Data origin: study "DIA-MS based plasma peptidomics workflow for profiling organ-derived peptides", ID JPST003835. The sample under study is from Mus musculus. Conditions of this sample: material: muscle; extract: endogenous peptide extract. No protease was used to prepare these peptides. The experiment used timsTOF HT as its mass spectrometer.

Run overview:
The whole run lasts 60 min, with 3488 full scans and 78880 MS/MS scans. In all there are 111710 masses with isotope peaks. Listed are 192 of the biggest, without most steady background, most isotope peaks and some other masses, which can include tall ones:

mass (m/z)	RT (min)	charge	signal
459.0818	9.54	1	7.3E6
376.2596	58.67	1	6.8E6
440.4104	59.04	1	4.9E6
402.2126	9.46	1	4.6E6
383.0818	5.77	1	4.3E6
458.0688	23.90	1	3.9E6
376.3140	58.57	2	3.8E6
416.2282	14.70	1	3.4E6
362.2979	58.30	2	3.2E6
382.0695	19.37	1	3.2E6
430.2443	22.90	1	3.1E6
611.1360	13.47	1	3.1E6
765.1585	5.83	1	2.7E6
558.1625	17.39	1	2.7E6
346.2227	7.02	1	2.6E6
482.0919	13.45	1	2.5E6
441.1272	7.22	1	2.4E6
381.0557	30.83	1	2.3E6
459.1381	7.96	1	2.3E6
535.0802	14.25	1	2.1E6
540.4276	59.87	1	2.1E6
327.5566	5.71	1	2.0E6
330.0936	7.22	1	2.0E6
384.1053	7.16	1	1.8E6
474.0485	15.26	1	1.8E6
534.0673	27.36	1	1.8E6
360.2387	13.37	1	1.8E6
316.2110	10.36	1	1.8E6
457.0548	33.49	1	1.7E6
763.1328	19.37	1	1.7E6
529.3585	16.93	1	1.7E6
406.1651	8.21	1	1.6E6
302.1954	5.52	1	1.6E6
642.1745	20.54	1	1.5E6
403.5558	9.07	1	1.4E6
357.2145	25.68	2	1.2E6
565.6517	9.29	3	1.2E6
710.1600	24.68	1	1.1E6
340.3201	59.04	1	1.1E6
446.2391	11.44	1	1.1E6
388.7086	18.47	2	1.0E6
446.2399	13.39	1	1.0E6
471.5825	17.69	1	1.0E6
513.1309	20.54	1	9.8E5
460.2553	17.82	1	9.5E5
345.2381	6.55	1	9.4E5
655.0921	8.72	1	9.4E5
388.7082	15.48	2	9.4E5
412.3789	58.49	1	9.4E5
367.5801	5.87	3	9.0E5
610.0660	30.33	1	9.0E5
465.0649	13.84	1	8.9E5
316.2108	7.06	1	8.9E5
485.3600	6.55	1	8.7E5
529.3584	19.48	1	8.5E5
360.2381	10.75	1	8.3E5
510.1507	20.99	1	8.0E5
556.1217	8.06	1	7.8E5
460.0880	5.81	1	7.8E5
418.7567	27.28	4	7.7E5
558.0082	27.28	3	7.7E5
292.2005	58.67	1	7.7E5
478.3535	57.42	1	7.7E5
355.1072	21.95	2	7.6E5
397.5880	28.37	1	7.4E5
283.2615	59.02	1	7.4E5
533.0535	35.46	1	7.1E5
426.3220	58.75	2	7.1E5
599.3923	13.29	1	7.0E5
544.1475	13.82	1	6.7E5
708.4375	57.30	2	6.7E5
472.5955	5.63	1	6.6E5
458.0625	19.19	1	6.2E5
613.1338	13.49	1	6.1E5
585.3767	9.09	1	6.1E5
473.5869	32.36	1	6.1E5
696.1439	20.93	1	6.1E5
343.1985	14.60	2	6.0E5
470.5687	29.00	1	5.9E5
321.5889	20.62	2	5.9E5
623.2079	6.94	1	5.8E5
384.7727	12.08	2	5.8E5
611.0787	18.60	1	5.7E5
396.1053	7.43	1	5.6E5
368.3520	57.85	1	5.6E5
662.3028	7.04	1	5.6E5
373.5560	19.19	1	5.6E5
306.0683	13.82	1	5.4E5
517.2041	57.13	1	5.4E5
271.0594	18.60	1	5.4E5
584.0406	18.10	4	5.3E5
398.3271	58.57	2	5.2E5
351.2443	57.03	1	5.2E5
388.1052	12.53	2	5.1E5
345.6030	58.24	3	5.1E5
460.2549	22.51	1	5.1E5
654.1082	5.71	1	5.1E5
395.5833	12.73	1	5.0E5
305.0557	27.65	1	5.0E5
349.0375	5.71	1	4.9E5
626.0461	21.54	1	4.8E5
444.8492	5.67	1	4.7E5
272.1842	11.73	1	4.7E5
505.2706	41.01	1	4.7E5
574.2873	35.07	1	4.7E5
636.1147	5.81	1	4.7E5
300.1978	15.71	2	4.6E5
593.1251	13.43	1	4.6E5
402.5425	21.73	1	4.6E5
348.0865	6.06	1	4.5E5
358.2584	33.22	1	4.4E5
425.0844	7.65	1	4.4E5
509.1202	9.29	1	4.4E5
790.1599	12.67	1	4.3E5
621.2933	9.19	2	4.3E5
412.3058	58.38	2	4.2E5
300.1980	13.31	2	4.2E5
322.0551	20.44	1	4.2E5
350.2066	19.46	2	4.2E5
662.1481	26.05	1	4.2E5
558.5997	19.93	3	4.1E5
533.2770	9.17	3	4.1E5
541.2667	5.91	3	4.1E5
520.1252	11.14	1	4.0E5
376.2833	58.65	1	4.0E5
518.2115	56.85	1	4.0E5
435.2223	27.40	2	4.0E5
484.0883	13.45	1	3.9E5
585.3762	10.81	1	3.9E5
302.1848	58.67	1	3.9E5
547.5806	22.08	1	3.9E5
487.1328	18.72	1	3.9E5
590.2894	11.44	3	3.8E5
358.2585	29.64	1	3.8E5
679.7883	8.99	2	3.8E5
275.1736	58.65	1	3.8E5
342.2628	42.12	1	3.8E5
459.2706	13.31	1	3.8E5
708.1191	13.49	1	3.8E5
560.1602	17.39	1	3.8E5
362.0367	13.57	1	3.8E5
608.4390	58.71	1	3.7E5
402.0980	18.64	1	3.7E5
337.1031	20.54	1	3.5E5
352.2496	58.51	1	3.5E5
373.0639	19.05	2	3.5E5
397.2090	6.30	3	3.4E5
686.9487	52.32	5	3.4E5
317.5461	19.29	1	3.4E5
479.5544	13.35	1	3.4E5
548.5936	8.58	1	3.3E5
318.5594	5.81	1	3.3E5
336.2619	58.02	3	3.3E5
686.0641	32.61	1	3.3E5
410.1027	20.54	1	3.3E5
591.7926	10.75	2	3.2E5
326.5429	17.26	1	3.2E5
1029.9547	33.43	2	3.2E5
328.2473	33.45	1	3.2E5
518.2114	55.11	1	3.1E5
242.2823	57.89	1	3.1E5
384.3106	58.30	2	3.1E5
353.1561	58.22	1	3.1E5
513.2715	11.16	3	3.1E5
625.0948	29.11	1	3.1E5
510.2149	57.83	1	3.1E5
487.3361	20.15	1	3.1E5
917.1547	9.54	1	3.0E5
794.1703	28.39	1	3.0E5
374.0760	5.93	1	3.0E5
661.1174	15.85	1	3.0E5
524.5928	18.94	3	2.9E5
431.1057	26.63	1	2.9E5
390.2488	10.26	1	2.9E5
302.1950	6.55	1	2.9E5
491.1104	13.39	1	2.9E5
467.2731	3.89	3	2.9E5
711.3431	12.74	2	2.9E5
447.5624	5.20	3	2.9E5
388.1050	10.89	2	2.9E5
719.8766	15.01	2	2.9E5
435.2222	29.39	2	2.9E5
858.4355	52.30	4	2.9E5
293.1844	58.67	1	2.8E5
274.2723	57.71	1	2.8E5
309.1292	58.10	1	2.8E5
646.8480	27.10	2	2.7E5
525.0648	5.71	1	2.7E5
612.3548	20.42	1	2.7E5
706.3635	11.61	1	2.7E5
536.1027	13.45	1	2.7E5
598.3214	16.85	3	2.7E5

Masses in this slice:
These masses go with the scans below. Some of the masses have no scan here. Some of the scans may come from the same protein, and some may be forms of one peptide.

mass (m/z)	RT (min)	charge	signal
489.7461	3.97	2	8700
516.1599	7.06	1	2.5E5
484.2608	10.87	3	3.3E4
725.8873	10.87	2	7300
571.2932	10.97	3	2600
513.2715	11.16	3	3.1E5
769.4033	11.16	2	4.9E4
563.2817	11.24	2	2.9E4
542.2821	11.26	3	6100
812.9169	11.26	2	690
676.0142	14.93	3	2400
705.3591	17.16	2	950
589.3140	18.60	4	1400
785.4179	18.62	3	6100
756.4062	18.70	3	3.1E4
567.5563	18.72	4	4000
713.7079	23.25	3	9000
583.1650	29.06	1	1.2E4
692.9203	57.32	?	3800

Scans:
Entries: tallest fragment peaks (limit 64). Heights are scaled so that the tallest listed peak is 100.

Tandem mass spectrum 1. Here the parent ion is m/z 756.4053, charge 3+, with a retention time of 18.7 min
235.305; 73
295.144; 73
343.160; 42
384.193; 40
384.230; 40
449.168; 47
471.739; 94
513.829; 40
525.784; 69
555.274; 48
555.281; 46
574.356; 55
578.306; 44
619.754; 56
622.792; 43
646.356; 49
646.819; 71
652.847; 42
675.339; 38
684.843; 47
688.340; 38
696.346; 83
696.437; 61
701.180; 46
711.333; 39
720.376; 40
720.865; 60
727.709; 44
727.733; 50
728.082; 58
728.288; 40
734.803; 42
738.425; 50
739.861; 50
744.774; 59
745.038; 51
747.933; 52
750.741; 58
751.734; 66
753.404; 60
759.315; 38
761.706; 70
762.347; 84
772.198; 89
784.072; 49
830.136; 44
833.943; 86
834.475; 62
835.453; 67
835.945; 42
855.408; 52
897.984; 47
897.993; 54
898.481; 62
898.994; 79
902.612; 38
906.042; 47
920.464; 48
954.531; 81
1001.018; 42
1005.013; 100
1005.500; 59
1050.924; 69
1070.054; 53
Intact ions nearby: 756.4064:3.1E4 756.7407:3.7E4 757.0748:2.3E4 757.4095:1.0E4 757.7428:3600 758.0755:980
Ions assigned:
y_5+: 574.356
y_17++: 833.943
y_18++ +K: 897.993
y_19++ +L: 954.531
b_14++: 646.819
b_15++ +V: 696.346
y_15-NH3++: 753.404
b_11-H2O++: 471.739
prec-NH3+++: 750.741
Likeliest peptide: SSGQLKSGGSAFGQVKSSVSQIK
P(correct): 90%
Close rivals: none
Source protein: Svs2 protein (Semg1, Q3B802)

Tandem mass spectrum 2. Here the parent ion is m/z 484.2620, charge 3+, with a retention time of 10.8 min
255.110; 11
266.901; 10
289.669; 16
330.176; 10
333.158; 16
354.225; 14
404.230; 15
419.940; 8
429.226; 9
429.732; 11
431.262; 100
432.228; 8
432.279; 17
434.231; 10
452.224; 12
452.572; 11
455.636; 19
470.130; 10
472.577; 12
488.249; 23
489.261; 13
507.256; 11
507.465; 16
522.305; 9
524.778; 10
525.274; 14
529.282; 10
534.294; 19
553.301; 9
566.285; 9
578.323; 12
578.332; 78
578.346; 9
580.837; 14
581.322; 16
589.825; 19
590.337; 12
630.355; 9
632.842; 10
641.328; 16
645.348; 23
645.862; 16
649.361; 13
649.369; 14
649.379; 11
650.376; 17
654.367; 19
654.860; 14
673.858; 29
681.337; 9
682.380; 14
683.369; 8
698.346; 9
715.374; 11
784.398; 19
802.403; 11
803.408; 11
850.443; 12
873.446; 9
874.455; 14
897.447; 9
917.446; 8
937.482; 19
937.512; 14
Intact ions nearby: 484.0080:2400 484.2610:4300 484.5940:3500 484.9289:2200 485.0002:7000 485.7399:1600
Ions assigned:
y_4+: 431.262
y_5+ +F: 578.332
y_5++: 289.669
y_6+ +A: 649.369
y_9+ +GGS: 850.443
y_10+ +S: 937.482
y_12++ +LK: 589.825
y_14++ +GQ: 682.380
b_8+: 715.374
b_9+ +S: 802.403
b_10+ +A: 873.446
y_11-NH3++: 524.778
y_12-NH3++: 581.322
y_13-NH3++: 645.348
y_14-NH3++: 673.858
b_3-H2O+: 255.110
b_7-NH3+: 641.328
b_8-NH3+: 698.346
b_9-H2O+: 784.398
int. KSGG: 330.176
int. FGQ: 333.158
int. FGQV: 432.228
b_9+ 13C: 803.408
Likeliest peptide: SGQLKSGGSAFGQVK
P(correct): 99%
Close rivals: none
Source protein: Svs2 protein (Semg1, Q3B802)

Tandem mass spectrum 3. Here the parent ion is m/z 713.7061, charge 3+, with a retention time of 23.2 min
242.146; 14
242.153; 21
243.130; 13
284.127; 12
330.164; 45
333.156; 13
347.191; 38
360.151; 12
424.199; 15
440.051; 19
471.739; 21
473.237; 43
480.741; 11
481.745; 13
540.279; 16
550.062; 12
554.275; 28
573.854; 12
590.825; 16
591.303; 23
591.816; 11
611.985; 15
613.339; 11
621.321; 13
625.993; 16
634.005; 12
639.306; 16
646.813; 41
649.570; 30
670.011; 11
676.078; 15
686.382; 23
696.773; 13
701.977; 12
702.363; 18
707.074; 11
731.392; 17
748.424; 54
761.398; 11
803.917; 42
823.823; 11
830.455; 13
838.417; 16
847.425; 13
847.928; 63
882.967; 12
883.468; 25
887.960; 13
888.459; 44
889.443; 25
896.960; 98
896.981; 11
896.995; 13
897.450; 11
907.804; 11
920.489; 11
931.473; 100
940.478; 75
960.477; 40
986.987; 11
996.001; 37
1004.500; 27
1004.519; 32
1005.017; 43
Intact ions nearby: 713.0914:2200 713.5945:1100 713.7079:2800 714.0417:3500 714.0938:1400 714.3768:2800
Ions assigned:
y_3+ +SQI: 347.191
y_7+: 748.424
b_4+: 360.151
b_5+ +L: 473.237
b_10+: 889.443
b_11+ +A: 960.477
b_11++: 480.741
b_12++ +F: 554.275
b_14++ +GQ: 646.813
b_17++ +VKS: 803.917
b_18++ +S: 847.425
b_19++ +V: 896.960
b_20++ +S: 940.478
b_21++ +Q: 1004.500
y_2-NH3+: 243.130
y_3-NH3+: 330.164
y_7-NH3+: 731.392
y_8-NH3+: 830.455
b_11-H2O++: 471.739
b_18-H2O++: 838.417
b_19-H2O++: 887.960
b_19-NH3++: 888.459
b_20-H2O++: 931.473
b_21-NH3++: 996.001
int. FGQ: 333.156
Likeliest peptide: SSGQLKSGGSAFGQVKSSVSQI
P(correct): 99%
Close rivals: none
Source protein: Svs2 protein (Semg1, Q3B802)

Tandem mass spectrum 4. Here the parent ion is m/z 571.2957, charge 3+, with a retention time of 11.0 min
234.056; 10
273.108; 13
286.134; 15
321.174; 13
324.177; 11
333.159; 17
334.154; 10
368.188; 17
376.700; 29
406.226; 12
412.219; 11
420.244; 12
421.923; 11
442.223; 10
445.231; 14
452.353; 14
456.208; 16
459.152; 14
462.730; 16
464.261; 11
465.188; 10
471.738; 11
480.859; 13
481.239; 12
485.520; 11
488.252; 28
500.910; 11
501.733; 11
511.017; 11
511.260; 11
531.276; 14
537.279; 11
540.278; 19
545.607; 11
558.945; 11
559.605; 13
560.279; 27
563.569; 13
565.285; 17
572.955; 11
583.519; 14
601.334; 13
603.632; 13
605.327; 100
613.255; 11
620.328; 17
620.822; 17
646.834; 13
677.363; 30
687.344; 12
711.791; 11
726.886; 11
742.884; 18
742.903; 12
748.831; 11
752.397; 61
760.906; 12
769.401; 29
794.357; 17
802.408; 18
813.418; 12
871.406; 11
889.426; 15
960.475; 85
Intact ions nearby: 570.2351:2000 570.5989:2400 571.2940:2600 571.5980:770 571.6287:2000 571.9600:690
Ions assigned:
y_3+ +KSS: 321.174
y_4+ +V: 420.244
y_6+ +GQ: 605.327
y_7+ +F: 752.397
y_7++: 376.700
y_8++ +A: 412.219
y_13++: 620.328
y_16++ +GQL: 769.401
b_6+: 601.334
b_9+ +SGG: 802.408
b_10+ +S: 889.426
b_10++: 445.231
b_11+ +A: 960.475
y_5-NH3+: 531.276
y_7-NH3++: 368.188
b_5-NH3+: 456.208
b_11-H2O++: 471.738
b_15-H2O++: 687.344
prec-H2O+++: 565.285
Likeliest peptide: SSGQLKSGGSAFGQVKSS
P(correct): 99%
Close rivals: none
Source protein: Svs2 protein (Semg1, Q3B802)

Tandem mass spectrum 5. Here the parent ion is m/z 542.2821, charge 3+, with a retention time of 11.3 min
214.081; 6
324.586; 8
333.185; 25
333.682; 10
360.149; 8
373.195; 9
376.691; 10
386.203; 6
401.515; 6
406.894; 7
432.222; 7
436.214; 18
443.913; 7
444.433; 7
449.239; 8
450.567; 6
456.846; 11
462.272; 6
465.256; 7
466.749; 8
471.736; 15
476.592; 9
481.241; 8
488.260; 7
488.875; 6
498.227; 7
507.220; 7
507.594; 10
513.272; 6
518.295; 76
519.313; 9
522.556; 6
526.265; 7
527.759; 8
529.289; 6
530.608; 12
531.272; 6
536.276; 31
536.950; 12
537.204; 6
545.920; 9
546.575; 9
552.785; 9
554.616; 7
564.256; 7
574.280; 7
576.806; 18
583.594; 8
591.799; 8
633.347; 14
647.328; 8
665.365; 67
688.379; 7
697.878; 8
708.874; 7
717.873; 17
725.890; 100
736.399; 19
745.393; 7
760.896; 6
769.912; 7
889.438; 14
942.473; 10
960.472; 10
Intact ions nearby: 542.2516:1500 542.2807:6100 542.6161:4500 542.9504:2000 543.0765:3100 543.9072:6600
Against scan 4, the neutral mass is about 87.04 Da lighter. Shared peaks include that scan's b_10+ and b_11+. Shifted by that mass, divided by the ion's charge: that scan's y_6+ to 518.295 (y_5+ here), y_7+ to 665.365 (y_6+ here), y_7++ to 333.185 (y_6++ here), y_13++ to 576.806 (y_12++ here), y_16++ to 725.890 (y_15++ here).
Ions assigned:
y_5+: 518.295
y_6+ +F: 665.365
y_6++: 333.185
y_7+ +A: 736.399
y_12++: 576.806
y_13++ +L: 633.347
y_14+++ +Q: 465.256
y_15++ +G: 725.890
y_16+++ +S: 513.272
b_4+: 360.149
b_8+: 745.393
b_8++: 373.195
b_10+ +GS: 889.438
b_11+ +A: 960.472
y_9-NH3++: 432.222
y_14-H2O++: 688.379
y_16-NH3++: 760.896
b_3-H2O+: 214.081
b_10-H2O++: 436.214
b_11-H2O+: 942.473
b_11-H2O++: 471.736
b_13-NH3++: 574.280
prec-H2O+++: 536.276
int. SGQL: 386.203
Likeliest peptide: SSGQLKSGGSAFGQVKS
P(correct): 90%
Close rivals: none
Source protein: Svs2 protein (Semg1, Q3B802)

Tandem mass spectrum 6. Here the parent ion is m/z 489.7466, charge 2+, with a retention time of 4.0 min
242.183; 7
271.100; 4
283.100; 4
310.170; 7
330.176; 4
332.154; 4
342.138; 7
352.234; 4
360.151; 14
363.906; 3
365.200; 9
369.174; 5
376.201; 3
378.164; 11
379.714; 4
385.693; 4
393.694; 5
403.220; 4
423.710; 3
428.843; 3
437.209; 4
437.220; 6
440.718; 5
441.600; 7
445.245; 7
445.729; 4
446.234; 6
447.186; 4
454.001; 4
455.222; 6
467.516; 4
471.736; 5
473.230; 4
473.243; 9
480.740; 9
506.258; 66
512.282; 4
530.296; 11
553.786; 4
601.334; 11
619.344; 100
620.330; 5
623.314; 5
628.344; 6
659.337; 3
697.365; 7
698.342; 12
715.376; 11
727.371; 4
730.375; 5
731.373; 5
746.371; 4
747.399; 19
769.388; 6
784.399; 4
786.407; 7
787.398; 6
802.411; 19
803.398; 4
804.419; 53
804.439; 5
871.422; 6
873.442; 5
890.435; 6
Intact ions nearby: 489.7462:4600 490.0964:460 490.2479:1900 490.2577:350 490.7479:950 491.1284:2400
Ions assigned:
y_5+: 378.164
y_6+ +K: 506.258
y_7+ +L: 619.344
y_7++: 310.170
y_8+ +Q: 747.399
y_9+ +G: 804.419
y_10++ +S: 446.234
b_4+: 360.151
b_5+ +L: 473.230
b_6+ +K: 601.334
b_9+ +SGG: 802.411
y_8-NH3+: 730.375
y_8-H2O++: 365.200
y_9-H2O+: 786.407
y_9-NH3+: 787.398
y_10-H2O+: 873.442
y_10-H2O++: 437.220
b_4-H2O+: 342.138
b_5-H2O+: 455.222
b_8-H2O+: 727.371
b_9-H2O+: 784.399
b_10-H2O+: 871.422
a_5+: 445.245
prec-H2O++: 480.740
int. KSGG: 330.176
Likeliest peptide: SSGQLKSGGSA
P(correct): 99%
Close rivals: none
Source protein: Svs2 protein (Semg1, Q3B802)

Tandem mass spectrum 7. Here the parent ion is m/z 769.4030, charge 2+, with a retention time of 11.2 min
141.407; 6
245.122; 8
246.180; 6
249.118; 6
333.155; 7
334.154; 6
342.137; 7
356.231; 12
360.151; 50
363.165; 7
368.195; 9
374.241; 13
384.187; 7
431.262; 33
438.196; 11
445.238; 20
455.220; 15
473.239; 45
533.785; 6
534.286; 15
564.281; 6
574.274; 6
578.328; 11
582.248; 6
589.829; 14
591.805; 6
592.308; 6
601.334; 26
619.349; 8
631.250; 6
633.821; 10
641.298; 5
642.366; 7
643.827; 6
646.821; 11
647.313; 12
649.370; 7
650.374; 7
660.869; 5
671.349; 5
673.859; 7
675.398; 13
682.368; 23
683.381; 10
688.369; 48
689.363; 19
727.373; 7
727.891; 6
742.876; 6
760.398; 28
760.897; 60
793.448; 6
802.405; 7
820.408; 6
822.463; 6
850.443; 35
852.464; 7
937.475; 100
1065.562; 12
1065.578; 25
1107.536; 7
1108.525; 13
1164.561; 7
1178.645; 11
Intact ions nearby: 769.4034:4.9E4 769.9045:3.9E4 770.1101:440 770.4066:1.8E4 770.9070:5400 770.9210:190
Compared with scan 2, this peptide measures about 87.03 Da heavier. Shared peaks include that scan's y_4+, y_5+, y_6+, y_9+, y_10+, y_12++ and y_14++. Shifted by that mass: scan 2's b_8+ to 802.405 (b_9+ here).
Ions assigned:
y_2+ +VK: 246.180
y_3+ +Q: 374.241
y_4+ +G: 431.262
y_5+ +F: 578.328
y_6+ +A: 649.370
y_9+ +GGS: 850.443
y_10+ +S: 937.475
y_11+ +K: 1065.562
y_12+ +L: 1178.645
y_12++: 589.829
y_14++ +GQ: 682.368
b_4+: 360.151
b_5+ +L: 473.239
b_6+ +K: 601.334
b_7+ +S: 688.369
b_9+ +GG: 802.405
b_12+ +SAF: 1107.536
b_13+ +G: 1164.561
b_14++ +Q: 646.821
y_3-H2O+: 356.231
y_14-NH3++: 673.859
b_4-H2O+: 342.137
b_5-H2O+: 455.220
b_7-NH3+: 671.349
b_8-H2O+: 727.373
b_13-NH3++: 574.274
a_5+: 445.238
prec-H2O++: 760.398
prec-NH3++: 760.897
int. FGQ: 333.155
int. GSAF: 363.165
Likeliest peptide: SSGQLKSGGSAFGQVK
P(correct): 99%
Close rivals: none
Source protein: Svs2 protein (Semg1, Q3B802)

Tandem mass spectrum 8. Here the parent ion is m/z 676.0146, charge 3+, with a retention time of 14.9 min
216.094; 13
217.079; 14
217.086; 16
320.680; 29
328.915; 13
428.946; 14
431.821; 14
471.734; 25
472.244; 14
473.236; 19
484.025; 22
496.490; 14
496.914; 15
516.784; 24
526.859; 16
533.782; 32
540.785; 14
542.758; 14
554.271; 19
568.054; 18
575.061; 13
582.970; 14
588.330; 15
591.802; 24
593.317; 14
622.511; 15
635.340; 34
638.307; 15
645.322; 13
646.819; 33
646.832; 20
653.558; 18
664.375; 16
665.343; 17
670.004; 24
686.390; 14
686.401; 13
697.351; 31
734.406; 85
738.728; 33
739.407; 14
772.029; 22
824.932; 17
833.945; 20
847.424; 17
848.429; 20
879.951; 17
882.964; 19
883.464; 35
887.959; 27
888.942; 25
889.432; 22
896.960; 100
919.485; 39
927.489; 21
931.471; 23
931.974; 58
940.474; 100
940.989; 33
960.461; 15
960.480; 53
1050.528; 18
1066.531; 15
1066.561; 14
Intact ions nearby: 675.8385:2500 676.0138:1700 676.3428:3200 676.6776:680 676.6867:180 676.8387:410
Against scan 3, this peptide measures about 113.07 Da lighter. The peaks in common include that scan's b_5+, b_10+, b_11+, b_12++, b_14++, b_18++, b_19++ and b_20++. Moved by the same mass: scan 3's y_7+ to 635.340 (y_6+ here).
Ions assigned:
y_6+: 635.340
y_7+ +V: 734.406
y_9+ +GQ: 919.485
y_10+ +F: 1066.561
y_10++: 533.782
y_17++: 833.945
b_5+: 473.236
b_10+: 889.432
b_11+ +A: 960.480
b_12++ +F: 554.271
b_14++ +GQ: 646.819
b_18++: 847.424
b_19++ +V: 896.960
b_20++ +S: 940.474
y_2-H2O+: 216.094
y_2-NH3+: 217.079
y_17-H2O++: 824.932
b_11-H2O++: 471.734
b_14-NH3++: 638.307
b_19-H2O++: 887.959
b_20-H2O++: 931.471
b_20-NH3++: 931.974
prec-H2O+++: 670.004
Likeliest peptide: SSGQLKSGGSAFGQVKSSVSQ
P(correct): 99%
Close rivals: none
Source protein: Svs2 protein (Semg1, Q3B802)

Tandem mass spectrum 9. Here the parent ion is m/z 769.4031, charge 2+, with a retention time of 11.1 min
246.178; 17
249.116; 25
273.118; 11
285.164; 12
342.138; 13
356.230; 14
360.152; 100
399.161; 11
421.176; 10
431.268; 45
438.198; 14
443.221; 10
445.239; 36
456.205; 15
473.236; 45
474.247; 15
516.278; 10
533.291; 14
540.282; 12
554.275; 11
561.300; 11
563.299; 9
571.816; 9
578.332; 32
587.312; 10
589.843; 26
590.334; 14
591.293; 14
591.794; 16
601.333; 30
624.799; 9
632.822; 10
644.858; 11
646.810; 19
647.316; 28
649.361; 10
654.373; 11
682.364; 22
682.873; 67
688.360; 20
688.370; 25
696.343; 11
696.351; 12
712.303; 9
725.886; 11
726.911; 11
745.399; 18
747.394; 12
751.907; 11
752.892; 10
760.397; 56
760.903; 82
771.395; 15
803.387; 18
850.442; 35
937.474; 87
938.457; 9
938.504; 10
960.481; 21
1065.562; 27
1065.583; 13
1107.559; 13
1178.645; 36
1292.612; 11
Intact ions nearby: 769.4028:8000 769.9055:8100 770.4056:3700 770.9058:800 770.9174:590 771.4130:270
Same precursor as scan 7 and at about the same time. The peaks in common include that scan's y_4+, y_5+, y_6+, y_9+, y_10+, y_11+, y_12+ and y_14++.
Ions assigned:
y_2+ +VK: 246.178
y_4+ +GQ: 431.268
y_5+ +F: 578.332
y_6+ +A: 649.361
y_9+ +GGS: 850.442
y_10+ +S: 937.474
y_11+ +K: 1065.562
y_11++: 533.291
y_12+ +L: 1178.645
y_14++ +GQ: 682.364
y_15++ +S: 725.886
b_4+: 360.152
b_5+ +L: 473.236
b_6+ +K: 601.333
b_7+ +S: 688.360
b_11+: 960.481
b_12+ +F: 1107.559
b_12++: 554.275
b_14+ +GQ: 1292.612
b_14++: 646.810
b_15++ +V: 696.351
y_3-H2O+: 356.230
y_5-NH3+: 561.300
y_13-H2O++: 644.858
b_4-H2O+: 342.138
b_5-NH3+: 456.205
a_5+: 445.239
prec-H2O++: 760.397
prec-NH3++: 760.903
int. SGQ: 273.118
b_14++ 13C: 647.316
Likeliest peptide: SSGQLKSGGSAFGQVK
P(correct): 99%
Close rivals: none
Source protein: Svs2 protein (Semg1, Q3B802)

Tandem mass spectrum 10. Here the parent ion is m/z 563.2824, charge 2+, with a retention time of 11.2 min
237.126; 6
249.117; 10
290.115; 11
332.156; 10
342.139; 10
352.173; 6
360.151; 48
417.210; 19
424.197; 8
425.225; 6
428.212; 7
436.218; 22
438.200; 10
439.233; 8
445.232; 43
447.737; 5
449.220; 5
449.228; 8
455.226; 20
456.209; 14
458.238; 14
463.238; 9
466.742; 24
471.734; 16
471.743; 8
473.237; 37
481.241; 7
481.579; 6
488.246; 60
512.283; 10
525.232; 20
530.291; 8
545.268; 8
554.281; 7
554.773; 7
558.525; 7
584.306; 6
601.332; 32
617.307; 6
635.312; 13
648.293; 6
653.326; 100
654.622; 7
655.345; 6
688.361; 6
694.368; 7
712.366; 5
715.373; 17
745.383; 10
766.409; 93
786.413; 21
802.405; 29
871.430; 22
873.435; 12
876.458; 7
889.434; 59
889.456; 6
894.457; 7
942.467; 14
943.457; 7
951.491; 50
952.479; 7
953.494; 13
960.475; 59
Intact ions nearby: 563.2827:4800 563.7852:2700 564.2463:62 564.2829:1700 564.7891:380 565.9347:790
Compared with scan 6, this peptide measures about 147.07 Da heavier. Recurring here: scan 6's b_4+, b_5+, b_6+ and b_9+. Moved by the same mass: that scan's y_5+ to 525.232 (y_6+ here), y_6+ to 653.326 (y_7+ here), y_7+ to 766.409 (y_8+ here), y_8+ to 894.457 (y_9+ here), y_9+ to 951.491 (y_10+ here).
Ions assigned:
y_2+ +AF: 237.126
y_5+ +GGS: 438.200
y_6+ +S: 525.232
y_7+ +K: 653.326
y_8+ +L: 766.409
y_9+ +Q: 894.457
y_9++: 447.737
y_10+ +G: 951.491
b_4+: 360.151
b_5+ +L: 473.237
b_6+ +K: 601.332
b_7+ +S: 688.361
b_8+ +G: 745.383
b_9+ +G: 802.405
b_10+ +S: 889.434
b_11+ +A: 960.475
y_7-H2O+: 635.312
y_9-H2O+: 876.458
b_4-H2O+: 342.139
b_5-H2O+: 455.226
b_5-NH3+: 456.209
b_6-NH3+: 584.306
b_10-H2O+: 871.430
b_10-H2O++: 436.218
b_11-H2O+: 942.467
b_11-NH3+: 943.457
b_11-H2O++: 471.734
a_4+: 332.156
prec-H2O++: 554.281
prec-NH3++: 554.773
Likeliest peptide: SSGQLKSGGSAF
P(correct): 99%
Close rivals: none
Source protein: Svs2 protein (Semg1, Q3B802)

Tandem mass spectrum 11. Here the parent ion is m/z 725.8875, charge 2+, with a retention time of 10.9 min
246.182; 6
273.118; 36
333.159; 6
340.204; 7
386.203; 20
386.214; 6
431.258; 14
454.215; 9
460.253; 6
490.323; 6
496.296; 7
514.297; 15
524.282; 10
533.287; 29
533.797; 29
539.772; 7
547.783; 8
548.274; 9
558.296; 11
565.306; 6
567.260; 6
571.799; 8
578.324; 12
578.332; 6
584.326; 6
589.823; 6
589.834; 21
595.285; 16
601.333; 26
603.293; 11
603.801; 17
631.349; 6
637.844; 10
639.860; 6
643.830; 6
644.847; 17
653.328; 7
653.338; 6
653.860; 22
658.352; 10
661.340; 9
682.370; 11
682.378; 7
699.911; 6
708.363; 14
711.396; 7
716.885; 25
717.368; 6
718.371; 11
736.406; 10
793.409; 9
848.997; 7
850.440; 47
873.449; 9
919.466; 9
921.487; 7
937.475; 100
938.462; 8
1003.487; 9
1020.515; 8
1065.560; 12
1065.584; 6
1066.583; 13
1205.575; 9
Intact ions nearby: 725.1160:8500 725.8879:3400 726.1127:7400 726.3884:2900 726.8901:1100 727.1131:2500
Same neutral mass as scan 2, at another charge and at about the same time. Recurring here: that scan's b_10+, y_4+, y_5+, y_9+, y_10+, y_12++ and y_14++.
Ions assigned:
y_2+ +VK: 246.182
y_4+ +GQ: 431.258
y_5+ +F: 578.332
y_7+ +SA: 736.406
y_8+ +G: 793.409
y_9+ +G: 850.440
y_10+ +S: 937.475
y_11+ +K: 1065.560
y_11++: 533.287
y_12++ +L: 589.834
y_13++ +Q: 653.860
y_14++ +G: 682.370
b_3+ +SGQ: 273.118
b_4+ +L: 386.203
b_5+ +K: 514.297
b_6+ +S: 601.333
b_7+ +G: 658.352
b_10+ +GSA: 873.449
b_11+ +F: 1020.515
b_13+ +GQ: 1205.575
b_13++: 603.293
y_10-H2O+: 919.466
y_11-H2O++: 524.282
y_13-H2O++: 644.847
b_5-H2O+: 496.296
b_11-NH3+: 1003.487
b_14-H2O++: 643.830
prec-H2O++: 716.885
prec-NH3++: 717.368
Likeliest peptide: SGQLKSGGSAFGQVK
P(correct): 99%
Close rivals: none
Source protein: Svs2 protein (Semg1, Q3B802)

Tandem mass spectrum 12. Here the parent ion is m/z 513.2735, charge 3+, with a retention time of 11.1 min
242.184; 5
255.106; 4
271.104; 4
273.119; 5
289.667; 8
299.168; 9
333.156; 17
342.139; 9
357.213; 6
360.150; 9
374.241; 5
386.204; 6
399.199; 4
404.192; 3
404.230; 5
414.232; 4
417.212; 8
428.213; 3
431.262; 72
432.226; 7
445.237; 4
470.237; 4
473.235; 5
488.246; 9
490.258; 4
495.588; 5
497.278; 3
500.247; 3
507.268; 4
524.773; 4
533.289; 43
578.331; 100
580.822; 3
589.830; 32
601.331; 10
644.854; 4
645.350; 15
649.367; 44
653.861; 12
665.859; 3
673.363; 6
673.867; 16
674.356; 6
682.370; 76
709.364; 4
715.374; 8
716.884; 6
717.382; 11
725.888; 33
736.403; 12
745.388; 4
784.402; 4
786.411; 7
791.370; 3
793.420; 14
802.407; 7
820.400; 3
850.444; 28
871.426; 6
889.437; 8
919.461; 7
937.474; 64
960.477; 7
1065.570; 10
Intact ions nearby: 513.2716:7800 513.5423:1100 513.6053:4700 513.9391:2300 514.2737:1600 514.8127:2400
Same neutral mass as scan 9, in a different charge state and at about the same time. The peaks in common include scan 9's y_5+, y_6+, y_9+, y_10+, y_11+, y_11++, y_14++ and y_15++.
Ions assigned:
y_3+ +QVK: 374.241
y_4+ +G: 431.262
y_5+ +F: 578.331
y_5++: 289.667
y_6+ +A: 649.367
y_7+ +S: 736.403
y_8+ +G: 793.420
y_9+ +G: 850.444
y_10+ +S: 937.474
y_11+ +K: 1065.570
y_11++: 533.289
y_12++ +L: 589.830
y_13++ +Q: 653.861
y_14++ +G: 682.370
y_15++ +S: 725.888
b_4+: 360.150
b_5+ +L: 473.235
b_6+ +K: 601.331
b_8+ +SG: 745.388
b_9+ +G: 802.407
b_10+ +S: 889.437
b_11+ +A: 960.477
y_3-NH3+: 357.213
y_4-NH3+: 414.232
y_9-NH3++: 417.212
y_10-H2O+: 919.461
y_11-NH3++: 524.773
y_12-H2O++: 580.822
y_13-H2O++: 644.854
y_13-NH3++: 645.350
y_14-H2O++: 673.363
y_15-H2O++: 716.884
b_4-H2O+: 342.139
b_9-H2O+: 784.402
b_10-H2O+: 871.426
prec-H2O+++: 507.268
int. LK: 242.184
int. SGQ: 273.119
int. FGQ: 333.156
int. SGQL: 386.204
int. AFGQ: 404.192
int. FGQV: 432.226
Likeliest peptide: SSGQLKSGGSAFGQVK
P(correct): 99%
Close rivals: none
Source protein: Svs2 protein (Semg1, Q3B802)

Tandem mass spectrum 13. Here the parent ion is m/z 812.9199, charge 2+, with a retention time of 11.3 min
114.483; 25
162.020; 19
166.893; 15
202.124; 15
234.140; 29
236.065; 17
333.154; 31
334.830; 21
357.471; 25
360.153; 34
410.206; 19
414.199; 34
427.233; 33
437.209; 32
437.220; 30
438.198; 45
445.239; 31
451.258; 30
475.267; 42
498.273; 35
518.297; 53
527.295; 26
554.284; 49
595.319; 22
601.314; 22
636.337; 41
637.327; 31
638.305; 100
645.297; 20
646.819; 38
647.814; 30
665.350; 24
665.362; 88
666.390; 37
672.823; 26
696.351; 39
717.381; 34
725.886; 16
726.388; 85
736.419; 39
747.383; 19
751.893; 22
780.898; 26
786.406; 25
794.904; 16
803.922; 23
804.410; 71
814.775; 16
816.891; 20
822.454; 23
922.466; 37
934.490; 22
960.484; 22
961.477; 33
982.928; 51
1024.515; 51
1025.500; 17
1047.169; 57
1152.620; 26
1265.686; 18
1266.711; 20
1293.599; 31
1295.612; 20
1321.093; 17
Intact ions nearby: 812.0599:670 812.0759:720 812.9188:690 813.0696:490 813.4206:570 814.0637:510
The same neutral mass as scan 5, at another charge and at about the same time. Shared peaks include scan 5's b_4+, b_11+, y_5+, y_6+ and y_15++.
Ions assigned:
y_5+: 518.297
y_6+ +F: 665.362
y_11+: 1024.515
y_12+ +K: 1152.620
y_13+ +L: 1265.686
y_15++ +GQ: 725.886
b_4+: 360.153
b_11+: 960.484
b_12++ +F: 554.284
b_14++ +GQ: 646.819
b_15++ +V: 696.351
y_15-NH3++: 717.381
b_14-NH3++: 638.305
b_16-NH3++: 751.893
prec-H2O++: 803.922
prec-NH3++: 804.410
Likeliest peptide: SSGQLKSGGSAFGQVKS
P(correct): 99%
Close rivals: none
Source protein: Svs2 protein (Semg1, Q3B802)

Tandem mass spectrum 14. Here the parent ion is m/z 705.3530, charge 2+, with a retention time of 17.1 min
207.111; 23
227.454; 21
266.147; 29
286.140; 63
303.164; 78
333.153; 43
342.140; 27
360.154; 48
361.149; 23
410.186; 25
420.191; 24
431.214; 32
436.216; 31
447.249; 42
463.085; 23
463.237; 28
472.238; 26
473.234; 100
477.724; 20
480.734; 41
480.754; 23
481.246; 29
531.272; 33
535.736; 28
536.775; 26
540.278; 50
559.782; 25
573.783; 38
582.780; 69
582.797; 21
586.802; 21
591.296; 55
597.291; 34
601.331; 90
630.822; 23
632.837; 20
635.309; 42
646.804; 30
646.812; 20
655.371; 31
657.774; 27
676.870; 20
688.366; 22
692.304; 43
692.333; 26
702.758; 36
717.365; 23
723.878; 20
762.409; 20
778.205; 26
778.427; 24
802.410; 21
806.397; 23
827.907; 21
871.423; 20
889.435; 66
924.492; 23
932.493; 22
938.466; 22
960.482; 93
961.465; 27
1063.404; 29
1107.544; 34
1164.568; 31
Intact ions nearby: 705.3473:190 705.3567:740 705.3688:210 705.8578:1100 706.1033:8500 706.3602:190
Against scan 7, the neutral mass is about 128.10 Da lighter. Shared peaks include scan 7's b_4+, b_5+, b_6+, b_7+, b_9+, b_12+, b_13+ and b_14++. Shifted by that mass: scan 7's y_4+ to 303.164 (y_3+ here).
Ions assigned:
y_3+ +GQV: 303.164
b_4+: 360.154
b_5+ +L: 473.234
b_6+ +K: 601.331
b_7+ +S: 688.366
b_9+ +GG: 802.410
b_10+ +S: 889.435
b_11+ +A: 960.482
b_11++: 480.734
b_12+ +F: 1107.544
b_13+ +G: 1164.568
b_13++: 582.780
b_14++ +Q: 646.812
y_3-NH3+: 286.140
b_4-H2O+: 342.140
b_10-H2O+: 871.423
b_10-H2O++: 436.216
b_13-H2O++: 573.783
Likeliest peptide: SSGQLKSGGSAFGQV
P(correct): 99%
Close rivals: none
Source protein: Svs2 protein (Semg1, Q3B802)

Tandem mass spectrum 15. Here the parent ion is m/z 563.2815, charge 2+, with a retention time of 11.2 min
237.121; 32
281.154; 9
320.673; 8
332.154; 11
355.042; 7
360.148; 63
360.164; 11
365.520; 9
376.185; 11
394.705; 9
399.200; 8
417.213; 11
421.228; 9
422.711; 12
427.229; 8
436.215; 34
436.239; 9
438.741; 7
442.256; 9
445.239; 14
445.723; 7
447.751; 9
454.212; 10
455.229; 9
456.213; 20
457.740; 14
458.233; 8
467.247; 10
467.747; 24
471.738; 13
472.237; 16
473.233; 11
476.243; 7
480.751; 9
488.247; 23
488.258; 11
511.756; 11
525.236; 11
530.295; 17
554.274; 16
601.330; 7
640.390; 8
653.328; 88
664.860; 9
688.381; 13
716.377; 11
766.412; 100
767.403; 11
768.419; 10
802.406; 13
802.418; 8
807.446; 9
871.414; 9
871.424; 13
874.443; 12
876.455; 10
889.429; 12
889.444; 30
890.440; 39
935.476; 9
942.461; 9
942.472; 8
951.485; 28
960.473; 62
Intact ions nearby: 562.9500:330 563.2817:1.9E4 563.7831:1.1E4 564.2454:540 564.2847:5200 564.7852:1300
Same precursor as scan 10 and at about the same time. The peaks in common include that scan's b_9+, b_10+, b_11+, y_2+, y_6+, y_7+, y_8+ and y_10+.
Ions assigned:
y_2+ +AF: 237.121
y_6+: 525.236
y_7+ +K: 653.328
y_8+ +L: 766.412
y_10+ +GQ: 951.485
y_10++: 476.243
b_4+: 360.148
b_5+ +L: 473.233
b_6+ +K: 601.330
b_9+ +SGG: 802.406
b_10+ +S: 889.444
b_11+ +A: 960.473
y_9-H2O+: 876.455
y_10-H2O++: 467.247
b_5-H2O+: 455.229
b_5-NH3+: 456.213
b_10-H2O+: 871.424
b_10-H2O++: 436.215
b_11-H2O+: 942.461
b_11-H2O++: 471.738
a_4+: 332.154
a_5+: 445.239
prec-H2O++: 554.274
Likeliest peptide: SSGQLKSGGSAF
P(correct): 99%
Close rivals: none
Source protein: Svs2 protein (Semg1, Q3B802)

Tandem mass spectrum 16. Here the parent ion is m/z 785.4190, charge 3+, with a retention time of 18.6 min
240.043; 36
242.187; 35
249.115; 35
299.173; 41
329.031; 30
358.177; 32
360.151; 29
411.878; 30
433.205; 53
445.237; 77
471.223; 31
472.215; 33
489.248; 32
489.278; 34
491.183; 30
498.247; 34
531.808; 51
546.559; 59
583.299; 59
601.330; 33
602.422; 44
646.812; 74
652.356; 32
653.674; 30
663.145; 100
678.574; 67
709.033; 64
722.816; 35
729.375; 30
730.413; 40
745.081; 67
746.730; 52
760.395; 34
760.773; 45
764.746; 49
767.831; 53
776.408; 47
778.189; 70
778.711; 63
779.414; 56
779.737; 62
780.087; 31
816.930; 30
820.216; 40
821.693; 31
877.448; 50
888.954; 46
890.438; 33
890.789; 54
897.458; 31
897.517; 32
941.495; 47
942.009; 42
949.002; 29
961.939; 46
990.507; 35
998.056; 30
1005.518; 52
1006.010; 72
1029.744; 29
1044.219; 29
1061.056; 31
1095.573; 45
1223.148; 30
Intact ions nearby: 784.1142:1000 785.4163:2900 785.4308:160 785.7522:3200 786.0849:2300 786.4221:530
Compared with scan 1, the neutral mass is about 87.04 Da heavier. The peaks in common include that scan's b_14++. Shifted by that mass, divided by the ion's charge: that scan's y_17++ to 877.448 (y_18++ here), y_18++ to 941.495 (y_19++ here), y_19++ to 998.056 (y_20++ here).
Ions assigned:
y_10++: 531.808
y_18++: 877.448
y_19++ +K: 941.495
y_20++ +L: 998.056
b_4+: 360.151
b_6+ +LK: 601.330
b_14++: 646.812
b_16++ +VK: 760.395
b_22++: 1061.056
y_7-H2O+: 730.413
prec-H2O+++: 779.414
prec-NH3+++: 779.737
Likeliest peptide: SSGQLKSGGSAFGQVKSSVSQIKS
P(correct): 90%
Close rivals: none
Source protein: Svs2 protein (Semg1, Q3B802)

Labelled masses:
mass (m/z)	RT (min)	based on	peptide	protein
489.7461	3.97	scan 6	SSGQLKSGGSA	Semg1
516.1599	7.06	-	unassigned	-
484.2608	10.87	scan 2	SGQLKSGGSAFGQVK	Semg1
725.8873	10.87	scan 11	SGQLKSGGSAFGQVK	Semg1
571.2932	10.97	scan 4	SSGQLKSGGSAFGQVKSS	Semg1
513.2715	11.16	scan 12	SSGQLKSGGSAFGQVK	Semg1
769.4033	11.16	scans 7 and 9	SSGQLKSGGSAFGQVK	Semg1
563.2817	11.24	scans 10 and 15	SSGQLKSGGSAF	Semg1
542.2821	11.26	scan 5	SSGQLKSGGSAFGQVKS	Semg1
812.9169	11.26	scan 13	SSGQLKSGGSAFGQVKS	Semg1
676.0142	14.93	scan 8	SSGQLKSGGSAFGQVKSSVSQ	Semg1
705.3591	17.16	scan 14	SSGQLKSGGSAFGQV	Semg1
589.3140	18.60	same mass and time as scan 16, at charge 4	SSGQLKSGGSAFGQVKSSVSQIKS	Semg1
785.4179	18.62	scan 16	SSGQLKSGGSAFGQVKSSVSQIKS	Semg1
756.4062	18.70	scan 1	SSGQLKSGGSAFGQVKSSVSQIK	Semg1
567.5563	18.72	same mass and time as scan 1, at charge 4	SSGQLKSGGSAFGQVKSSVSQIK	Semg1
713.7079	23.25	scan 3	SSGQLKSGGSAFGQVKSSVSQI	Semg1
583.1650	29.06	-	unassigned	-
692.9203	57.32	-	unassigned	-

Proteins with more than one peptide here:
- Scans 1, 2, 3, 4, 5, 6, 7, 8, 9, 10, 11, 12, 13, 14, 15 and 16: 11 peptides of Svs2 protein (Semg1, Q3B802). These scans cover residues 120-143 of its 409 residues.